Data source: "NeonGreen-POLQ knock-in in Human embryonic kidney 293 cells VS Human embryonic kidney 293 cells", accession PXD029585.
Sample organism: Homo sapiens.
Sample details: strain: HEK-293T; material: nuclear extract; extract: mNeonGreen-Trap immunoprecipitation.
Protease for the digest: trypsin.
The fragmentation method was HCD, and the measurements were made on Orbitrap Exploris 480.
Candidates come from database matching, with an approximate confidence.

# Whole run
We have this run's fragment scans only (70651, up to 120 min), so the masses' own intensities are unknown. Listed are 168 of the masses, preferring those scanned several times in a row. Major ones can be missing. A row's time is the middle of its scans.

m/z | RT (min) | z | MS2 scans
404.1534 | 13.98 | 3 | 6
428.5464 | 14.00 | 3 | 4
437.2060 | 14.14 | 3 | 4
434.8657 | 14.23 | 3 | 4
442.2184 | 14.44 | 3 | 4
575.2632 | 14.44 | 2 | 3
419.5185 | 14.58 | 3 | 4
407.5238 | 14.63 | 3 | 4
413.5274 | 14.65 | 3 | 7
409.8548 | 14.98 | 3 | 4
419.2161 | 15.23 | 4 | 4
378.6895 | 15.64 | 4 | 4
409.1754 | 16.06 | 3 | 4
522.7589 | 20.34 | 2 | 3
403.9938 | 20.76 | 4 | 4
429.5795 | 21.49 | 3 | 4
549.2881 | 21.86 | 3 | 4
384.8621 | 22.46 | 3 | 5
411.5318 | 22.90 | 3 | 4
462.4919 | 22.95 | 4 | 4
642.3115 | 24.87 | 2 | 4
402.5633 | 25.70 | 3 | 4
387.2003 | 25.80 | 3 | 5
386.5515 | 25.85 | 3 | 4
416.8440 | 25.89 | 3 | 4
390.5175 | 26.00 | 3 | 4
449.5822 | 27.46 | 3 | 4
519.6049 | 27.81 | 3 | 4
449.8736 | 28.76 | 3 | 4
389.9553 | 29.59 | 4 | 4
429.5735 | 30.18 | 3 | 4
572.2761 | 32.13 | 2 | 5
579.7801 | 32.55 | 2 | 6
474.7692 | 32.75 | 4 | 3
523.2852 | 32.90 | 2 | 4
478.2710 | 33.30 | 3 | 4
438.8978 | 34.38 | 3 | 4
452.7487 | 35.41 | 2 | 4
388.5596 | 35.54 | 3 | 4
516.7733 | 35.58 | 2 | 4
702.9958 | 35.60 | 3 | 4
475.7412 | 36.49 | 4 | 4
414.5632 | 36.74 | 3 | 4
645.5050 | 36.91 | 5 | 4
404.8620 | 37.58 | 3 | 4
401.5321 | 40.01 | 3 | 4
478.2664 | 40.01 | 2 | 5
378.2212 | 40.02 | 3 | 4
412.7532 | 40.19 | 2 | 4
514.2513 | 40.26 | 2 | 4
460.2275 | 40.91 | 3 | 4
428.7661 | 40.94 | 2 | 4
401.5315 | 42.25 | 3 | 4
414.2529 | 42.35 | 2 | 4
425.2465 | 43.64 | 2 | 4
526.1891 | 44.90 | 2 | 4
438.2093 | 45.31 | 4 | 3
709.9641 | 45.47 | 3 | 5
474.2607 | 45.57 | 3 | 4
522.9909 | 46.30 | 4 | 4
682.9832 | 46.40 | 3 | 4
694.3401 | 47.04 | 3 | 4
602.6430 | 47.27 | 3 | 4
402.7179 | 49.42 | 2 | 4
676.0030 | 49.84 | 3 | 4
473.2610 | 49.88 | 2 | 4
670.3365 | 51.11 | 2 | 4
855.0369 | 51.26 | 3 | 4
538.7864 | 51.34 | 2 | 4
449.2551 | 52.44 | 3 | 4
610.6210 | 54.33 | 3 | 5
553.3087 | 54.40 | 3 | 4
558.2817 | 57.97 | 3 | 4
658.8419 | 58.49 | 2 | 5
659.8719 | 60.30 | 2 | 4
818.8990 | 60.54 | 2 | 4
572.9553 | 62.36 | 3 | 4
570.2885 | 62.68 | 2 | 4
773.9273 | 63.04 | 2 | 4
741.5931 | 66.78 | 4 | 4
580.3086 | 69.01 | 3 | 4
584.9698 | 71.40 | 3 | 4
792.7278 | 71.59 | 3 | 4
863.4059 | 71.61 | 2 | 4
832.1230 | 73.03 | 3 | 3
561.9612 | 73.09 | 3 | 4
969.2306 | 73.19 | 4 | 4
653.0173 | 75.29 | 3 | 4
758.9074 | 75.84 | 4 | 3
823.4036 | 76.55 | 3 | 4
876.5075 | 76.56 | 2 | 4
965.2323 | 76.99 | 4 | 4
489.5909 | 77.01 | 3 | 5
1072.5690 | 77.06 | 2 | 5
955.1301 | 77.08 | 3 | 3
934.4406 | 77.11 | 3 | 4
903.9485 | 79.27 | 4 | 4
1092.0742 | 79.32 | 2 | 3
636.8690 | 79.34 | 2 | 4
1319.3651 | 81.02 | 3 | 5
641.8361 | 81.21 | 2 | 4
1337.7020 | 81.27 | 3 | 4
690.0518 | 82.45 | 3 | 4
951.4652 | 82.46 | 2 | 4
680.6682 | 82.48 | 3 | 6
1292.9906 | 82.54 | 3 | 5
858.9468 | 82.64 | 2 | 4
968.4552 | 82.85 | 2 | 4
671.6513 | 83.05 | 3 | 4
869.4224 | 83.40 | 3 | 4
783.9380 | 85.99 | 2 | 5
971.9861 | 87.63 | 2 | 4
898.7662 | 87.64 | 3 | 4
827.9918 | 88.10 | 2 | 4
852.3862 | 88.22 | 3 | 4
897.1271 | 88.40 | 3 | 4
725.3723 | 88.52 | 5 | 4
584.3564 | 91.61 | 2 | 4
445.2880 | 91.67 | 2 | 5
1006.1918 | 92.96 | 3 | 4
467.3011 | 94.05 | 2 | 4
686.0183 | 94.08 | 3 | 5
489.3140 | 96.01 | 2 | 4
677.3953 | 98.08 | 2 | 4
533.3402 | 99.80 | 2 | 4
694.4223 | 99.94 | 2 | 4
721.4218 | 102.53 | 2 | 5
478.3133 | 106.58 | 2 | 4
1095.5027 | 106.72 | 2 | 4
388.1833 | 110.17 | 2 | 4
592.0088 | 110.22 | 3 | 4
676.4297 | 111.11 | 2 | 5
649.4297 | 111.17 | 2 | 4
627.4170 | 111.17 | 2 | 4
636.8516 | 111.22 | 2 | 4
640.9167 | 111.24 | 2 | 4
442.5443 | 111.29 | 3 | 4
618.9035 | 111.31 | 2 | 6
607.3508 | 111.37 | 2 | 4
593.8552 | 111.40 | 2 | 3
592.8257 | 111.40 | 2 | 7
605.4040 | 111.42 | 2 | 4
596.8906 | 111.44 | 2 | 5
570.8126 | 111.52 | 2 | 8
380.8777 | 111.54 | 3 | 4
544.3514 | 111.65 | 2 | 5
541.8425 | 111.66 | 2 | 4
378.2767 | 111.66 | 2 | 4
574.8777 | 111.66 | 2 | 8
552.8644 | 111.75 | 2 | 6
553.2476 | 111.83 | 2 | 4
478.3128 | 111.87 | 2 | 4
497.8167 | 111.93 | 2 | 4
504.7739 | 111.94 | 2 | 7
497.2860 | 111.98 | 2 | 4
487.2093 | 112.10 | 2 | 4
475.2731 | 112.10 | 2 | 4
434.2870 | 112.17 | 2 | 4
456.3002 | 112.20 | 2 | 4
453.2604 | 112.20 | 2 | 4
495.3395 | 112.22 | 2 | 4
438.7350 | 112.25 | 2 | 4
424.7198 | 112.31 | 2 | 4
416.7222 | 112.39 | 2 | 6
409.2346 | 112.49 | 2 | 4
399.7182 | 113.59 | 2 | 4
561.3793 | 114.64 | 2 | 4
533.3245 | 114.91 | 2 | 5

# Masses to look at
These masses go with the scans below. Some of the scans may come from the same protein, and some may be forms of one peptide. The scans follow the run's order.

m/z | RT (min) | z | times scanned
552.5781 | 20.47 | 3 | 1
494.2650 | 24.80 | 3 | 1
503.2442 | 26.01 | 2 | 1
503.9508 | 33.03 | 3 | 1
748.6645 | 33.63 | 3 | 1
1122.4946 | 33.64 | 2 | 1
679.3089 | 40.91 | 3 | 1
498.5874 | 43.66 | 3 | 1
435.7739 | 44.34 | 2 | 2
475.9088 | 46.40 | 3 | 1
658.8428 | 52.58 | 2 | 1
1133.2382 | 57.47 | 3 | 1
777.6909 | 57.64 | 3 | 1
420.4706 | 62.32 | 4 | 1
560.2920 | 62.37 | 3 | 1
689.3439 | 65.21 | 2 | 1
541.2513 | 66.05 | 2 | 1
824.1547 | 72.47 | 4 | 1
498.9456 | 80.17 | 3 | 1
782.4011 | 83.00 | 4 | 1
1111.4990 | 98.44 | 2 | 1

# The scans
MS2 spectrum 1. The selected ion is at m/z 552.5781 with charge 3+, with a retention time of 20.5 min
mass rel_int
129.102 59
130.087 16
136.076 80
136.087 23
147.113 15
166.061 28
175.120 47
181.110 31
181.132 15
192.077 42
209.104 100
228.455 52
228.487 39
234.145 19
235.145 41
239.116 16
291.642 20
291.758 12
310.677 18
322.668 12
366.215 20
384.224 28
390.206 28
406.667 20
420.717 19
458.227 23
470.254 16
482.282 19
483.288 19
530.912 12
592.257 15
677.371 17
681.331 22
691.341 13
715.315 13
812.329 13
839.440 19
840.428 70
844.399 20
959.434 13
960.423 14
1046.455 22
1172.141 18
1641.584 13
Peaks accounted for: 175.12 y1; 390.21 y3; 681.33 y5; 844.40 y6; 959.43 y7; 1046.46 y8; 592.26 y9(2+); 209.10 b2; 812.33 b7; 406.67 b7(2+); 715.32 y11-H2O(2+); 181.11 a2; 136.08 imm Y
Sequence: AHYTHSDYQYSQR, probability 0.99

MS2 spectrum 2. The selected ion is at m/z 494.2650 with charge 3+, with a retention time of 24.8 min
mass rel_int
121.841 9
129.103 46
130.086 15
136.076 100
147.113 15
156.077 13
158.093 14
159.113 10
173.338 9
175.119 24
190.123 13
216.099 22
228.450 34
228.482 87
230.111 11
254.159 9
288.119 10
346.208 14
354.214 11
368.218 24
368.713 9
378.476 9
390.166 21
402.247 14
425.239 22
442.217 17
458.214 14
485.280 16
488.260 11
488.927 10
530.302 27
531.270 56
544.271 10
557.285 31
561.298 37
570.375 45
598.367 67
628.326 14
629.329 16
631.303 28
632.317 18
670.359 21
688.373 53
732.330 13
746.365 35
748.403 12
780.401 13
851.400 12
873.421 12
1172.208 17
Peaks accounted for: 175.12 y1; 531.27 y5; 632.32 y6; 746.37 y7; 442.22 y8(2+); 485.28 b5; 598.37 b6; 368.22 b7(2+); 425.24 b8(2+); 158.09 y1-NH3; 570.38 a6; 488.26 precursor-H2O(3+)
Sequence: RVAASLHNTPMGAR, probability 0.90

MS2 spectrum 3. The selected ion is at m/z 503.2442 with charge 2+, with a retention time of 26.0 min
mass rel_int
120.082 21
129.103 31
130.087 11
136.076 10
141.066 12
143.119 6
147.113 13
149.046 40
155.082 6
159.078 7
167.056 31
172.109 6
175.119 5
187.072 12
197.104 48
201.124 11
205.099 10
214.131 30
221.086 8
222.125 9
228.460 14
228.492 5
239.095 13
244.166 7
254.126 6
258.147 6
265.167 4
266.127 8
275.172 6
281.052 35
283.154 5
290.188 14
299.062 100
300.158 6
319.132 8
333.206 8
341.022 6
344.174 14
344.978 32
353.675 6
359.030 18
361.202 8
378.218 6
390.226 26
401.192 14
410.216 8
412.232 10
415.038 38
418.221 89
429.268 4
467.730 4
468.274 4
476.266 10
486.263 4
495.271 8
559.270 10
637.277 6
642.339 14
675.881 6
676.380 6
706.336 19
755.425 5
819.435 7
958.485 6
Peaks accounted for: 147.11 y1; 275.17 y2; 412.23 y3; 559.27 y4; 706.34 y5; 353.68 y5(2+); 819.44 y6; 410.22 y6(2+); 467.73 y7(2+); 187.07 b2; 300.16 b3; 129.10 y1-H2O; 130.09 y1-NH3; 258.15 y2-NH3; 495.27 y4-CH4SO; 642.34 y5-CH4SO; 755.43 y6-CH4SO; 378.22 y6-CH4SO(2+); 159.08 a2; 120.08 imm F
Sequence: ADLFM[Oxidation]HQK, probability 0.99

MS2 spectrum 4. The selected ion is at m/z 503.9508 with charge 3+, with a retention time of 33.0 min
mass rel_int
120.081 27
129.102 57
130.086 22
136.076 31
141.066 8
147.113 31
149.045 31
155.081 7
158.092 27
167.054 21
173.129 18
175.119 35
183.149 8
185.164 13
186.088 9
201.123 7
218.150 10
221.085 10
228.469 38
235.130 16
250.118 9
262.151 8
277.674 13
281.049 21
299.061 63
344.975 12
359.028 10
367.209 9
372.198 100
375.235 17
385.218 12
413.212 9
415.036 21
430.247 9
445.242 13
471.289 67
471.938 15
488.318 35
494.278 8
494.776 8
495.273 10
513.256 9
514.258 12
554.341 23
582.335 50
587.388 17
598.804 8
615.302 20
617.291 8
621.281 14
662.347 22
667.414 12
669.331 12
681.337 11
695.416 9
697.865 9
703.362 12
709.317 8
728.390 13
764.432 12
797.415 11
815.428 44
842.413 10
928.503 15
Peaks accounted for: 147.11 y1; 385.22 y3; 514.26 y4; 615.30 y5; 728.39 y6; 815.43 y7; 928.50 y8; 372.20 b3; 235.13 b4(2+); 582.34 b5; 695.42 b6; 129.10 y1-H2O; 130.09 y1-NH3; 367.21 y3-H2O; 797.42 y7-H2O; 764.43 b7-H2O; 554.34 a5
Sequence: RSQPLISLTEHTK, probability 0.99

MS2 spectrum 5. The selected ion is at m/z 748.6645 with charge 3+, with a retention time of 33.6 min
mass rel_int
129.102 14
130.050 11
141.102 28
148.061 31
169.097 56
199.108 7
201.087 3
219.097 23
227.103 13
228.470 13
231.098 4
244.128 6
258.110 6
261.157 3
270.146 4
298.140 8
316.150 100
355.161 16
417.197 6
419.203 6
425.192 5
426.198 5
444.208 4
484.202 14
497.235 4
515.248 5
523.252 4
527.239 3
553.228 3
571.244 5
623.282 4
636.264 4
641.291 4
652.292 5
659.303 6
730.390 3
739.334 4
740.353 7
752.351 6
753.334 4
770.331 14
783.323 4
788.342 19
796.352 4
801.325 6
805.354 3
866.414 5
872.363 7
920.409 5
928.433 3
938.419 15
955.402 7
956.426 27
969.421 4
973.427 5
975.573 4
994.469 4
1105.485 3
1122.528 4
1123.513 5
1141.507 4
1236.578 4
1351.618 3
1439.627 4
Peaks accounted for: 148.06 y1; 219.10 y2; 316.15 y3; 417.20 y4; 805.35 y8; 444.21 b4; 515.25 b5; 659.30 b7; 788.34 b8; 956.43 b10; 527.24 b11(2+); 1439.63 b14; 130.05 y1-H2O; 201.09 y2-H2O; 298.14 b3-NH3; 426.20 b4-H2O; 497.24 b5-H2O; 641.29 b7-H2O; 770.33 b8-H2O; 938.42 b10-H2O; 928.43 a10; 141.10 int(PA-CO); 169.10 int(PA); 199.11 int(TP); 227.10 int(EP); 231.10 int(TE); 258.11 int(EQ); 270.15 int(ATP); 355.16 int(PEQ); 484.20 int(PEQE); 523.25 int(PAPEQ); 652.29 int(PAPEQE)
Sequence: EGKEAGSEPAPEQESTEATPAE, probability 0.99

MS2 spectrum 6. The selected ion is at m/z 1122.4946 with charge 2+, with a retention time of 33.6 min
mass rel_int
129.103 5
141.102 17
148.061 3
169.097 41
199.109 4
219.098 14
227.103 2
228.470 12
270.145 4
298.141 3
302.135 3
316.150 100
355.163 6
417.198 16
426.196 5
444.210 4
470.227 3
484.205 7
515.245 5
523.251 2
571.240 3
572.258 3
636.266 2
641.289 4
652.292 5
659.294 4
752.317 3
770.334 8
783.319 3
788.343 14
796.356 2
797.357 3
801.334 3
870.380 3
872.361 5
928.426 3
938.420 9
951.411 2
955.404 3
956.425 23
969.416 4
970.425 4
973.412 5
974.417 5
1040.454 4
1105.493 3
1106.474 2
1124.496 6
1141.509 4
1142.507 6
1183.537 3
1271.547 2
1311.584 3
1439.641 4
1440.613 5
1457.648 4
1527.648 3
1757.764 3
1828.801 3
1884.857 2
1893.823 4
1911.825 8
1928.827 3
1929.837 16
Same neutral mass as scan 5, in a different charge state and at about the same time. Recurring here: that scan's b7, b8, b10, b14, y1, y2, y3 and y4.
Peaks accounted for: 148.06 y1; 219.10 y2; 316.15 y3; 417.20 y4; 1929.84 y19; 444.21 b4; 515.25 b5; 572.26 b6; 659.29 b7; 788.34 b8; 956.43 b10; 1439.64 b14; 1928.83 b19; 470.23 y5-H2O; 298.14 b3-NH3; 426.20 b4-H2O; 641.29 b7-H2O; 770.33 b8-H2O; 938.42 b10-H2O; 870.38 b17-NH3(2+); 1911.83 b19-NH3; 1040.45 b21-NH3(2+); 141.10 int(PA-CO); 169.10 int(PA); 199.11 int(TP); 227.10 int(EP); 270.15 int(ATP); 302.14 int(TEA); 355.16 int(PEQ); 484.21 int(PEQE); 523.25 int(PAPEQ); 571.24 int(PEQES); 652.29 int(PAPEQE)
Sequence: EGKEAGSEPAPEQESTEATPAE, probability 0.99

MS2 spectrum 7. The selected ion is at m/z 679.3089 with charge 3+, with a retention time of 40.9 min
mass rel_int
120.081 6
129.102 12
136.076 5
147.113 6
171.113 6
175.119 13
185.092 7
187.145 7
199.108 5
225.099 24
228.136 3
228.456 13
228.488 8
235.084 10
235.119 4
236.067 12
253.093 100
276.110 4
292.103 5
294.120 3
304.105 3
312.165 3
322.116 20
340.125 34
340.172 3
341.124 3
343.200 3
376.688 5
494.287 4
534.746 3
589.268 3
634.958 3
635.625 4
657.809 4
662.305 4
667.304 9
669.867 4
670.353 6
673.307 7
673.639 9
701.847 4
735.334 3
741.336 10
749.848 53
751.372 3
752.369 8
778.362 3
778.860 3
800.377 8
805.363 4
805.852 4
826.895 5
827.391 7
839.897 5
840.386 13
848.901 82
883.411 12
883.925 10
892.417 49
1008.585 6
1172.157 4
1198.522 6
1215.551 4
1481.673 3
Peaks accounted for: 175.12 y1; 494.29 y3; 312.17 y4(2+); 752.37 y5; 376.69 y5(2+); 534.75 y8(2+); 1215.55 y9; 657.81 y10(2+); 749.85 y12(2+); 800.38 y13(2+); 848.90 y14(2+); 892.42 y15(2+); 253.09 b2; 340.13 b3; 735.33 y5-NH3; 1198.52 y9-NH3; 1481.67 y12-NH3; 741.34 y12-NH3(2+); 839.90 y14-H2O(2+); 840.39 y14-NH3(2+); 883.41 y15-H2O(2+); 235.08 b2-H2O; 322.12 b3-H2O; 225.10 a2; 673.31 precursor-H2O(3+); 673.64 precursor-NH3(3+); 171.11 int(PT-CO); 185.09 int(SP); 199.11 int(PT); 120.08 imm F; 136.08 imm Y
Sequence: DHSPTPSVFNSDEERYR, probability 0.99

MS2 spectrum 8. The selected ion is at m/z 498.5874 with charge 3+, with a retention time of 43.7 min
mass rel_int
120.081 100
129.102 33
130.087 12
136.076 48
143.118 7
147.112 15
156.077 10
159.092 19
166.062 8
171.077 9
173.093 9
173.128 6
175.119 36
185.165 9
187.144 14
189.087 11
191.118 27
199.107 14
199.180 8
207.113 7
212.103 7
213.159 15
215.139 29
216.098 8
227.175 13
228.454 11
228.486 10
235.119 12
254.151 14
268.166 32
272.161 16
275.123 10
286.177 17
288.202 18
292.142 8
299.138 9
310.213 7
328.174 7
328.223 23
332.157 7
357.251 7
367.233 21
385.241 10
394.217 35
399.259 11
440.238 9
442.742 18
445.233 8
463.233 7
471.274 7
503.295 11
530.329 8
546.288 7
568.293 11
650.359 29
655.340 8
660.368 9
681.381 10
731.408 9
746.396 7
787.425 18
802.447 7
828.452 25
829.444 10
Peaks accounted for: 175.12 y1; 440.24 y3; 568.29 y4; 681.38 y5; 828.45 y6; 191.12 a2; 120.08 imm F
Sequence: AFSSSSVFLQHQR, probability 0.90

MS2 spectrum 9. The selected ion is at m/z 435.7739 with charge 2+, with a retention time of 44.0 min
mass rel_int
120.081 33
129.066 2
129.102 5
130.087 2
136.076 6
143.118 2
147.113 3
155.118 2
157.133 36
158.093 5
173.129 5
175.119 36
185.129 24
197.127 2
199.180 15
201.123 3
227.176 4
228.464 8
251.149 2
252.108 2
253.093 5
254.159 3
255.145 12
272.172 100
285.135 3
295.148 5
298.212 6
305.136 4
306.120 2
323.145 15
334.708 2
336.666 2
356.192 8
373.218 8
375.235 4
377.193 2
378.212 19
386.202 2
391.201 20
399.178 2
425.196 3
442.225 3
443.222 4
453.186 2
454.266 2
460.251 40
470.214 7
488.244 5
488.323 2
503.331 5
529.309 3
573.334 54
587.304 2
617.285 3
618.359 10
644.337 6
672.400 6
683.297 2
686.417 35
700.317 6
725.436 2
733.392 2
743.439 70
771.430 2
Peaks accounted for: 175.12 y1; 373.22 y3; 460.25 y4; 573.33 y5; 686.42 y6; 185.13 b2; 298.21 b3; 158.09 y1-NH3; 356.19 y3-NH3; 443.22 y4-NH3; 334.71 y6-H2O(2+); 157.13 a2
Sequence: ALIISPTR, probability 0.40; ALILSPTR, probability 0.40; something unlisted, probability 0.20
Likely also present: ANHFFTVTDPR, charge 3, m/z 435.55; its peaks: 272.17 y2; 323.15 b3; 470.21 b4; 488.24 y4; 617.29 b5

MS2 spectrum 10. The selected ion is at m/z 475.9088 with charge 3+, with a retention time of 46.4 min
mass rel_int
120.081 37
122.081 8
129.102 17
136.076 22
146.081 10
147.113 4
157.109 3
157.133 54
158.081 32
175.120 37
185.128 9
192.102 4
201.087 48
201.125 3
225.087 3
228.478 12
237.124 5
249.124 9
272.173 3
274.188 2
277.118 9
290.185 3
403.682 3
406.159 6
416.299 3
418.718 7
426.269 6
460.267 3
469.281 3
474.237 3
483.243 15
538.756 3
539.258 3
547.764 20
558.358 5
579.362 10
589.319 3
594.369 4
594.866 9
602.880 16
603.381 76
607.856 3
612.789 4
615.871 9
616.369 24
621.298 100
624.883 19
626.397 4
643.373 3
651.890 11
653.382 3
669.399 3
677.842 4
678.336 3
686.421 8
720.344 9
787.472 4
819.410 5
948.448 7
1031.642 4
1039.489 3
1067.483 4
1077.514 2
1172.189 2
Peaks accounted for: 175.12 y1; 418.72 y6(2+); 483.24 y7(2+); 547.76 y8(2+); 621.30 y9(2+); 677.84 y10(2+); 185.13 b2; 157.11 y1-H2O; 720.34 y5-NH3; 819.41 y6-NH3; 948.45 y7-NH3; 474.24 y7-H2O(2+); 538.76 y8-H2O(2+); 612.79 y9-NH3(2+); 157.13 a2; 249.12 int(FE-CO); 277.12 int(FE); 406.16 int(FEE); 120.08 imm F; 136.08 imm Y; 539.26 y8-H2O(2+) M+1
Sequence: AIFEEVYRNER, probability 0.99

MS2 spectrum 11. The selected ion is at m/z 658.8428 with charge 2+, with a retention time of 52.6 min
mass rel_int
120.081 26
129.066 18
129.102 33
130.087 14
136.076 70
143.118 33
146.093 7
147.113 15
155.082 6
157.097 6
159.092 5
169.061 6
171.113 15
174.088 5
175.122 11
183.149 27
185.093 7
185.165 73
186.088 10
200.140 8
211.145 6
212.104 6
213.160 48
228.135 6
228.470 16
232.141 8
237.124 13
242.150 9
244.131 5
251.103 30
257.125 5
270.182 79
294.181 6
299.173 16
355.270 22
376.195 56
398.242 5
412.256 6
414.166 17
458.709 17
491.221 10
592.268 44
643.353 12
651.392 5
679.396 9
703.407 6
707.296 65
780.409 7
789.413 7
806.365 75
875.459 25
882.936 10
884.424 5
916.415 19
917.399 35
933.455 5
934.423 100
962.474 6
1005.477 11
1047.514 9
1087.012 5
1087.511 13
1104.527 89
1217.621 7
Peaks accounted for: 175.12 y1; 232.14 y2; 376.20 y4; 491.22 y5; 592.27 y6; 707.30 y7; 806.37 y8; 934.42 y9; 1047.51 y10; 1104.53 y11; 1217.62 y12; 213.16 b2; 270.18 b3; 916.42 y9-H2O; 917.40 y9-NH3; 458.71 y9-H2O(2+); 1087.51 y11-NH3; 185.17 a2; 143.12 int(LG-CO); 171.11 int(LG); 200.14 int(QV-CO); 228.14 int(QV); 242.15 int(IQ); 299.17 int(GIQ); 398.24 int(GIQV); 412.26 int(LGIQ)
Sequence: VLGIQVDTDGSGR, probability 0.99

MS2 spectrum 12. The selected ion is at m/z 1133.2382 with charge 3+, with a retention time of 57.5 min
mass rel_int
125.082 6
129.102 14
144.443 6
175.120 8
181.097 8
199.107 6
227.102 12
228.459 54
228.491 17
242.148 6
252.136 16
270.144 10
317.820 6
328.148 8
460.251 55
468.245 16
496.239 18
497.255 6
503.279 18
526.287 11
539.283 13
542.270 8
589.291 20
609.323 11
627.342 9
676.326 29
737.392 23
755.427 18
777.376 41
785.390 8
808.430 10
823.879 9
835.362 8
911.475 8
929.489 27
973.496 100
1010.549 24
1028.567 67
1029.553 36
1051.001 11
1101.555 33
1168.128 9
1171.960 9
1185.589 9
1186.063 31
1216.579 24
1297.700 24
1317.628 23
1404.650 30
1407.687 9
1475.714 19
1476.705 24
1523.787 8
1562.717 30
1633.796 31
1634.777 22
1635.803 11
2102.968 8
Peaks accounted for: 175.12 y1; 460.25 y4; 589.29 y5; 676.33 y6; 777.38 y7; 973.50 y9; 1101.56 y10; 1216.58 y11; 1317.63 y12; 1404.65 y13; 1475.71 y14; 1562.72 y15; 1633.80 y16; 1051.00 y20(2+); 1185.59 y23(2+); 503.28 b5; 929.49 b9; 1028.57 b10; 1297.70 b13; 1523.79 b15; 542.27 y10-H2O(2+); 911.48 b9-H2O; 1010.55 b10-H2O; 181.10 int(TP-H2O); 199.11 int(TP); 227.10 int(PE); 242.15 int(LQ); 252.14 int(PTA-H2O); 270.14 int(PTA); 328.15 int(TPE); 468.25 int(PELQ); 496.24 int(PTAPE); 526.29 int(PETVV); 539.28 int(PELQA); 609.32 int(PTAPEL); 1476.71 y14 M+1
Sequence: SSVKTPETVVPTAPELQASASTDQPVTSEPTSR, probability 0.99

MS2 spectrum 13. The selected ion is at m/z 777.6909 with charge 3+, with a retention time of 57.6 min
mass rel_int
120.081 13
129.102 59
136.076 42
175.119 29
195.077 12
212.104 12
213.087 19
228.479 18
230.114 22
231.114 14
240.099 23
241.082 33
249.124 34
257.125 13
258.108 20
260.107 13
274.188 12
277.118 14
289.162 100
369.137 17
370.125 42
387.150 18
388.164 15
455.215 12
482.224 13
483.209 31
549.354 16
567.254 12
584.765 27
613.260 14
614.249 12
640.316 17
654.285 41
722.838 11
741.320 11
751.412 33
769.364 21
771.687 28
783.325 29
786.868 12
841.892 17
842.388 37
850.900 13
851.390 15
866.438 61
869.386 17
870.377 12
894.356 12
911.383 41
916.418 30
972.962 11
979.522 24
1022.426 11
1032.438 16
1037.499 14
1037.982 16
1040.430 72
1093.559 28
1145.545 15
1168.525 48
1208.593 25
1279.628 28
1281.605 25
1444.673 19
Peaks accounted for: 175.12 y1; 289.16 y2; 567.25 y4; 654.29 y5; 783.33 y6; 911.38 y7; 1040.43 y8; 1168.53 y9; 584.77 y9(2+); 1281.61 y10; 1444.67 y11; 722.84 y11(2+); 786.87 y12(2+); 850.90 y13(2+); 916.42 y14(2+); 972.96 y15(2+); 258.11 b2; 387.15 b3; 894.36 y7-NH3; 1022.43 y8-H2O; 841.89 y13-H2O(2+); 842.39 y13-NH3(2+); 240.10 b2-H2O; 241.08 b2-NH3; 369.14 b3-H2O; 370.13 b3-NH3; 482.22 b4-H2O; 483.21 b4-NH3; 613.26 b5-H2O; 614.25 b5-NH3; 741.32 b6-H2O; 869.39 b7-H2O; 1032.44 b8-H2O; 230.11 a2; 771.69 precursor-H2O(3+); 257.13 int(QQ); 260.11 int(MQ); 388.16 int(MQQ); 136.08 imm Y
Sequence: QEELMQQYLKEQESYDNR, probability 0.99

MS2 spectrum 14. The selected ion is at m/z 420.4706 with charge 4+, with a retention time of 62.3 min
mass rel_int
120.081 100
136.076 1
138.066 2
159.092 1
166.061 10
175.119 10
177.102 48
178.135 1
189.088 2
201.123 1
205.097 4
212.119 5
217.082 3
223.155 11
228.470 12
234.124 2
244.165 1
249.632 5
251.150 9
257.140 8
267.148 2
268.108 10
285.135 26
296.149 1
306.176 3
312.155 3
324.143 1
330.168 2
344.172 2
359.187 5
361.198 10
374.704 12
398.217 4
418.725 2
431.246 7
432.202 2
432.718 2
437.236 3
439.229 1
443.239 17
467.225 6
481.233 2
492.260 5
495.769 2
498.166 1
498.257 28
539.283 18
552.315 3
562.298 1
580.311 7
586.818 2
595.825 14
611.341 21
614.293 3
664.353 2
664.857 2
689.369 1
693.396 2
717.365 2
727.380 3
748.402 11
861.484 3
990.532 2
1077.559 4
Peaks accounted for: 175.12 y1; 361.20 y2; 498.26 y3; 249.63 y3(2+); 611.34 y4; 306.18 y4(2+); 748.40 y5; 374.70 y5(2+); 861.48 y6; 431.25 y6(2+); 990.53 y7; 495.77 y7(2+); 1077.56 y8; 539.28 y8(2+); 595.83 y9(2+); 664.35 y10(2+); 443.24 y10(3+); 492.26 y11(3+); 205.10 b2; 344.17 y2-NH3; 481.23 y3-NH3; 586.82 y9-H2O(2+); 177.10 a2; 189.09 int(SE-CO); 201.12 int(IS); 217.08 int(SE); 223.16 int(HI-CO); 251.15 int(HI); 257.14 int(FH-CO); 285.14 int(FH); 296.15 int(HW-CO); 312.16 int(ISE-H2O); 324.14 int(HW); 330.17 int(ISE); 398.22 int(FHI); 432.20 int(FFH); 467.23 int(HISE); 120.08 imm F; 159.09 imm W; 664.86 y10(2+) M+1
Sequence: GFFHISELHIHWR, probability 0.99

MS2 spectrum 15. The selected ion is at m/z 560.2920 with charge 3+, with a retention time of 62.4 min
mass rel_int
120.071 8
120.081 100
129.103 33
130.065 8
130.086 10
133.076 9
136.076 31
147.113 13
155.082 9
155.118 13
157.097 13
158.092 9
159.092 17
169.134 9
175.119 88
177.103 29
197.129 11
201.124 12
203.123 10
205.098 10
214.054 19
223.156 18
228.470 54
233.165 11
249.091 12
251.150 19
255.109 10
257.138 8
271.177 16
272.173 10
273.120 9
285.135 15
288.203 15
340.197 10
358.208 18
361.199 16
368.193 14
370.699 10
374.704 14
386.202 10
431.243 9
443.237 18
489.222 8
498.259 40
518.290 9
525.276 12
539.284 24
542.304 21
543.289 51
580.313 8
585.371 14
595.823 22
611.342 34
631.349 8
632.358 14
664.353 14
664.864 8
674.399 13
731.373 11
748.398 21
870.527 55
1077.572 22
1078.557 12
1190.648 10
The same neutral mass as scan 14, at another charge and at about the same time. Recurring here: that scan's y5, y5(2+), y6(2+), y8, y8(2+), y9(2+), y10(2+) and y10(3+).
Peaks accounted for: 175.12 y1; 361.20 y2; 498.26 y3; 611.34 y4; 748.40 y5; 374.70 y5(2+); 431.24 y6(2+); 1077.57 y8; 539.28 y8(2+); 1190.65 y9; 595.82 y9(2+); 664.35 y10(2+); 443.24 y10(3+); 205.10 b2; 489.22 b4; 158.09 y1-NH3; 731.37 y5-NH3; 177.10 a2; 201.12 int(IS); 223.16 int(HI-CO); 251.15 int(HI); 257.14 int(FH-CO); 285.14 int(FH); 120.08 imm F; 159.09 imm W
Sequence: GFFHISELHIHWR, probability 0.99

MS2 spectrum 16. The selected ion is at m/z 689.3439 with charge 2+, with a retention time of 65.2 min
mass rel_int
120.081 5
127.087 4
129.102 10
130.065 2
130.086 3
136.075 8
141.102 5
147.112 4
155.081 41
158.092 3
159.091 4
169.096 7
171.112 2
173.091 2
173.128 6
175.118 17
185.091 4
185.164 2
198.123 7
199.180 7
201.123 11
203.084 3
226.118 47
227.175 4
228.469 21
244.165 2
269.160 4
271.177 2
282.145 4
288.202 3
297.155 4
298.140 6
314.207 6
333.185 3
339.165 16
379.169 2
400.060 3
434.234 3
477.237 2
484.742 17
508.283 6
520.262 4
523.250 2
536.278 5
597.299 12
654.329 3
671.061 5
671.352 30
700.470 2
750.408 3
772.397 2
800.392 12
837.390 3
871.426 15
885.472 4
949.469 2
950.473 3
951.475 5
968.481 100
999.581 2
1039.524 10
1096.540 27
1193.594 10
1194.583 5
Peaks accounted for: 175.12 y1; 288.20 y2; 508.28 y4; 671.35 y5; 800.39 y6; 871.43 y7; 968.48 y8; 484.74 y8(2+); 1039.52 y9; 520.26 y9(2+); 1096.54 y10; 1193.59 y11; 597.30 y11(2+); 185.09 b2; 282.15 b3; 339.17 b4; 158.09 y1-NH3; 271.18 y2-NH3; 434.23 y3-NH3; 654.33 y5-NH3; 950.47 y8-H2O; 127.09 int(PG-CO); 141.10 int(AP-CO); 155.08 int(PG); 169.10 int(AP); 226.12 int(APG); 297.16 int(APGA); 298.14 int(PAE); 523.25 int(PGAPAE); 136.08 imm Y
Sequence: [Acetyl]-AAPGAPAEYGYIR, probability 0.99

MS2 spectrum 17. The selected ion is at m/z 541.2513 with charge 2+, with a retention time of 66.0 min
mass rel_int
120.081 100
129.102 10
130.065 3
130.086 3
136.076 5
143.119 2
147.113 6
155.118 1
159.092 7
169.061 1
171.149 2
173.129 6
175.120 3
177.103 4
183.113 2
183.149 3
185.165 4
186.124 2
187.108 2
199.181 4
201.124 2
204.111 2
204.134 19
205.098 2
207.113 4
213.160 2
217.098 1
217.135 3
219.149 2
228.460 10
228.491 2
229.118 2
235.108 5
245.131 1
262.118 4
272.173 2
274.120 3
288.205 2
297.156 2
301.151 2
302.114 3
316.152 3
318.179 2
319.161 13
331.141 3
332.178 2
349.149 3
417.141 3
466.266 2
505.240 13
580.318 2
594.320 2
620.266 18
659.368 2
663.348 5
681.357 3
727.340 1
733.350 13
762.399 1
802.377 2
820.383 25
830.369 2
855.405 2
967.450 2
Peaks accounted for: 147.11 y1; 204.13 y2; 319.16 y3; 505.24 y4; 620.27 y5; 733.35 y6; 820.38 y7; 967.45 y8; 262.12 b3; 349.15 b4; 129.10 y1-H2O; 130.09 y1-NH3; 186.12 y2-H2O; 187.11 y2-NH3; 301.15 y3-H2O; 802.38 y7-H2O; 331.14 b4-H2O; 173.13 int(SL-CO); 177.10 int(GF-CO); 183.11 int(SL-H2O); 201.12 int(SL); 205.10 int(GF); 207.11 int(FS-CO); 217.10 int(FS-H2O); 229.12 int(LD); 235.11 int(FS); 274.12 int(DW-CO); 302.11 int(DW); 316.15 int(SLD); 417.14 int(DWD); 120.08 imm F; 159.09 imm W
Sequence: GGFSLDWDGK, probability 0.99

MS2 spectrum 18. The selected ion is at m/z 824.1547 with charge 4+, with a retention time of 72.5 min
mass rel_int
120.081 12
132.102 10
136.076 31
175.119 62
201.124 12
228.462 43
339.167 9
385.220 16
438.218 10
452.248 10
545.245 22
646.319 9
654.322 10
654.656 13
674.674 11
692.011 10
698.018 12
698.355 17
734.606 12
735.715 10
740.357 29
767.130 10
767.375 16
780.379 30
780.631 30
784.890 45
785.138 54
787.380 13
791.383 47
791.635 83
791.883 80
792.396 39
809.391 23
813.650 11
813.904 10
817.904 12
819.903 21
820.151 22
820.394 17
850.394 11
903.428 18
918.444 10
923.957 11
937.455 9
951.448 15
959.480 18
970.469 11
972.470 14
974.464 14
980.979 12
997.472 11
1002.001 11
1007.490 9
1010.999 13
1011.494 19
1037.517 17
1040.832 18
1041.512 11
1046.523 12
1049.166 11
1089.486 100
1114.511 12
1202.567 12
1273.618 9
Peaks accounted for: nothing assigned
Sequence: no reliable match

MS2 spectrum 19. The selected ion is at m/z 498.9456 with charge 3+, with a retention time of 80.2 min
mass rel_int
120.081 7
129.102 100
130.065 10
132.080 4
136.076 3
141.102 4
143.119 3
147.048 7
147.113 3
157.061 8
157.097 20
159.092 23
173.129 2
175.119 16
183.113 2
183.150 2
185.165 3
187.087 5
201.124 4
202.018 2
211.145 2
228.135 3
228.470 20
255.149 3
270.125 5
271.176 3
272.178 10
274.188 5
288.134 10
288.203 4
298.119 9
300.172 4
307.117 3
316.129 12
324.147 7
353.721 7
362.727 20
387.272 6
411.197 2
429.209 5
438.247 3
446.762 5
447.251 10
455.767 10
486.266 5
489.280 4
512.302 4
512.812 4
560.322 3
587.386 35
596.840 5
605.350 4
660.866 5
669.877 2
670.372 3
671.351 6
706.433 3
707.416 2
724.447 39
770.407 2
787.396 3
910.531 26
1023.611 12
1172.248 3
Peaks accounted for: 175.12 y1; 288.20 y2; 387.27 y3; 587.39 y5; 724.45 y6; 362.73 y6(2+); 910.53 y7; 455.77 y7(2+); 1023.61 y8; 512.30 y8(2+); 605.35 y9(2+); 669.88 y10(2+); 157.10 b2; 660.87 b11(2+); 271.18 y2-NH3; 706.43 y6-H2O; 707.42 y6-NH3; 353.72 y6-H2O(2+); 446.76 y7-H2O(2+); 447.25 y7-NH3(2+); 596.84 y9-NH3(2+); 129.10 a2; 173.13 int(SI-CO); 183.11 int(SI-H2O); 201.12 int(SI); 272.18 int(WL-CO); 288.13 int(EW-CO); 298.12 int(EW-H2O); 300.17 int(WL); 316.13 int(EW); 324.15 int(WH); 159.09 imm W
Sequence: GVEWLWHSIVIR, probability 0.99

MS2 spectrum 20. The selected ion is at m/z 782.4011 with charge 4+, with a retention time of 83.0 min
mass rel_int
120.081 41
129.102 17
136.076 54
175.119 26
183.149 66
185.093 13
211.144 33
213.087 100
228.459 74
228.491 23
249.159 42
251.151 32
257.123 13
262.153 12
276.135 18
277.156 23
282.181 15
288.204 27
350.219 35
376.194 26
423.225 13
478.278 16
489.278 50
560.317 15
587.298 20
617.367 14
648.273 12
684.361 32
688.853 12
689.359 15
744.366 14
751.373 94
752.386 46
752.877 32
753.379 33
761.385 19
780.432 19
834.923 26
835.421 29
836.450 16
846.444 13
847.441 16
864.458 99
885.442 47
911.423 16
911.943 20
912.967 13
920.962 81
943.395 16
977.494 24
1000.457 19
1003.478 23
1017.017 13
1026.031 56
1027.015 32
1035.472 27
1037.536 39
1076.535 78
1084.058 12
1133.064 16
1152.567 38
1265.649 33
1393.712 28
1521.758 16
Peaks accounted for: 175.12 y1; 262.15 y2; 376.19 y3; 489.28 y4; 617.37 y5; 780.43 y6; 1037.54 y8; 1152.57 y9; 1265.65 y10; 1393.71 y11; 1521.76 y12; 761.39 y12(2+); 834.92 y13(2+); 885.44 y14(2+); 920.96 y15(2+); 977.49 y16(2+); 1026.03 y17(2+); 684.36 y17(3+); 251.15 b2; 350.22 b3; 478.28 b4; 751.37 b7; 864.46 b8; 1076.54 b10; 587.30 b11(2+); 688.85 y11-NH3(2+); 752.39 y12-H2O(2+); 752.88 y12-NH3(2+); 1017.02 y17-H2O(2+); 846.44 b8-H2O; 847.44 b8-NH3; 183.15 int(LP-CO); 185.09 int(PD-CO); 211.14 int(LP); 213.09 int(PD); 257.12 int(QQ); 276.14 int(FQ); 282.18 int(PIA); 423.23 int(LPDP); 120.08 imm F; 136.08 imm Y; 689.36 y11-NH3(2+) M+1; 753.38 y12-NH3(2+) M+1; 835.42 y13(2+) M+1
Sequence: IHVQGTDLPDPIATFQQLDQEYKINSR, probability 0.99

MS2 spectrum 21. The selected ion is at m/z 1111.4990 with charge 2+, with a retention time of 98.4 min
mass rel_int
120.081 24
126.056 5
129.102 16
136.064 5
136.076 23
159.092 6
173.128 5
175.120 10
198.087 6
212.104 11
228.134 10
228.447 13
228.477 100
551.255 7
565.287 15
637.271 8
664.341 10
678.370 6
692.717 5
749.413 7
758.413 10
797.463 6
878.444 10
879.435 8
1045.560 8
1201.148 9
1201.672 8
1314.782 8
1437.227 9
Peaks accounted for: nothing assigned
Sequence: unassigned

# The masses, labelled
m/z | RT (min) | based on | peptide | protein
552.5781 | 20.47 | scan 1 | AHYTHSDYQYSQR | PKP2
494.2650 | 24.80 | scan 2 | RVAASLHNTPMGAR | ABT1
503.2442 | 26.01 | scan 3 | ADLFM[Oxidation]HQK | ZNF664
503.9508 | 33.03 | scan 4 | RSQPLISLTEHTK | WDR76
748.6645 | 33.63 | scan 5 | EGKEAGSEPAPEQESTEATPAE | FIP1L1
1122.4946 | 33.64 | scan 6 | EGKEAGSEPAPEQESTEATPAE | FIP1L1
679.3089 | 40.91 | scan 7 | DHSPTPSVFNSDEERYR | FIP1L1
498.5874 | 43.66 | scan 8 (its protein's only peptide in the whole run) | AFSSSSVFLQHQR | ZNF620 (rests on one peptide)
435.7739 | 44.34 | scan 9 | ALIISPTR (only a guess) | DDX52 (or a close relative), if the peptide is right
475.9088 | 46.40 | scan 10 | AIFEEVYRNER | WDR76
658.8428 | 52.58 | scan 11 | VLGIQVDTDGSGR | MCM5
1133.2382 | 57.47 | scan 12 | SSVKTPETVVPTAPELQASASTDQPVTSEPTSR | MDC1
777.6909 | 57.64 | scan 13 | QEELMQQYLKEQESYDNR | CIR1
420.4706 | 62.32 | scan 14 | GFFHISELHIHWR | ZNF664
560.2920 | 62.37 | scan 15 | GFFHISELHIHWR | ZNF664
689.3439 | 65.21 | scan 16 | [Acetyl]-AAPGAPAEYGYIR | PKP2
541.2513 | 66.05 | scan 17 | GGFSLDWDGK | FOXRED1
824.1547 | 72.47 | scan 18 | unknown | -
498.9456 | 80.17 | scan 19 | GVEWLWHSIVIR | PKP2
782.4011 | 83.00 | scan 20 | IHVQGTDLPDPIATFQQLDQEYKINSR | DDX52
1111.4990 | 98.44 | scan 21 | unknown | -

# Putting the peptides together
- Scans 1, 16 and 19: 3 peptides of Plakophilin-2 (PKP2, Q99959). These scans cover residues 2-14, 159-171 and 673-684 of its 881 residues.
- Scans 3, 14 and 15: 2 peptides of Zinc finger protein 664 (ZNF664, Q8N3J9). These scans cover residues 16-23 and 39-51 of its 261 residues.
- Scans 4 and 10: 2 peptides of WD repeat-containing protein 76 (WDR76, Q9H967). These scans cover residues 393-403 and 484-496 of its 626 residues.
- Scans 5, 6 and 7: 2 peptides of Pre-mRNA 3'-end-processing factor FIP1 (FIP1L1, Q6UN15). These scans cover residues 490-506 and 573-594 of its 594 residues.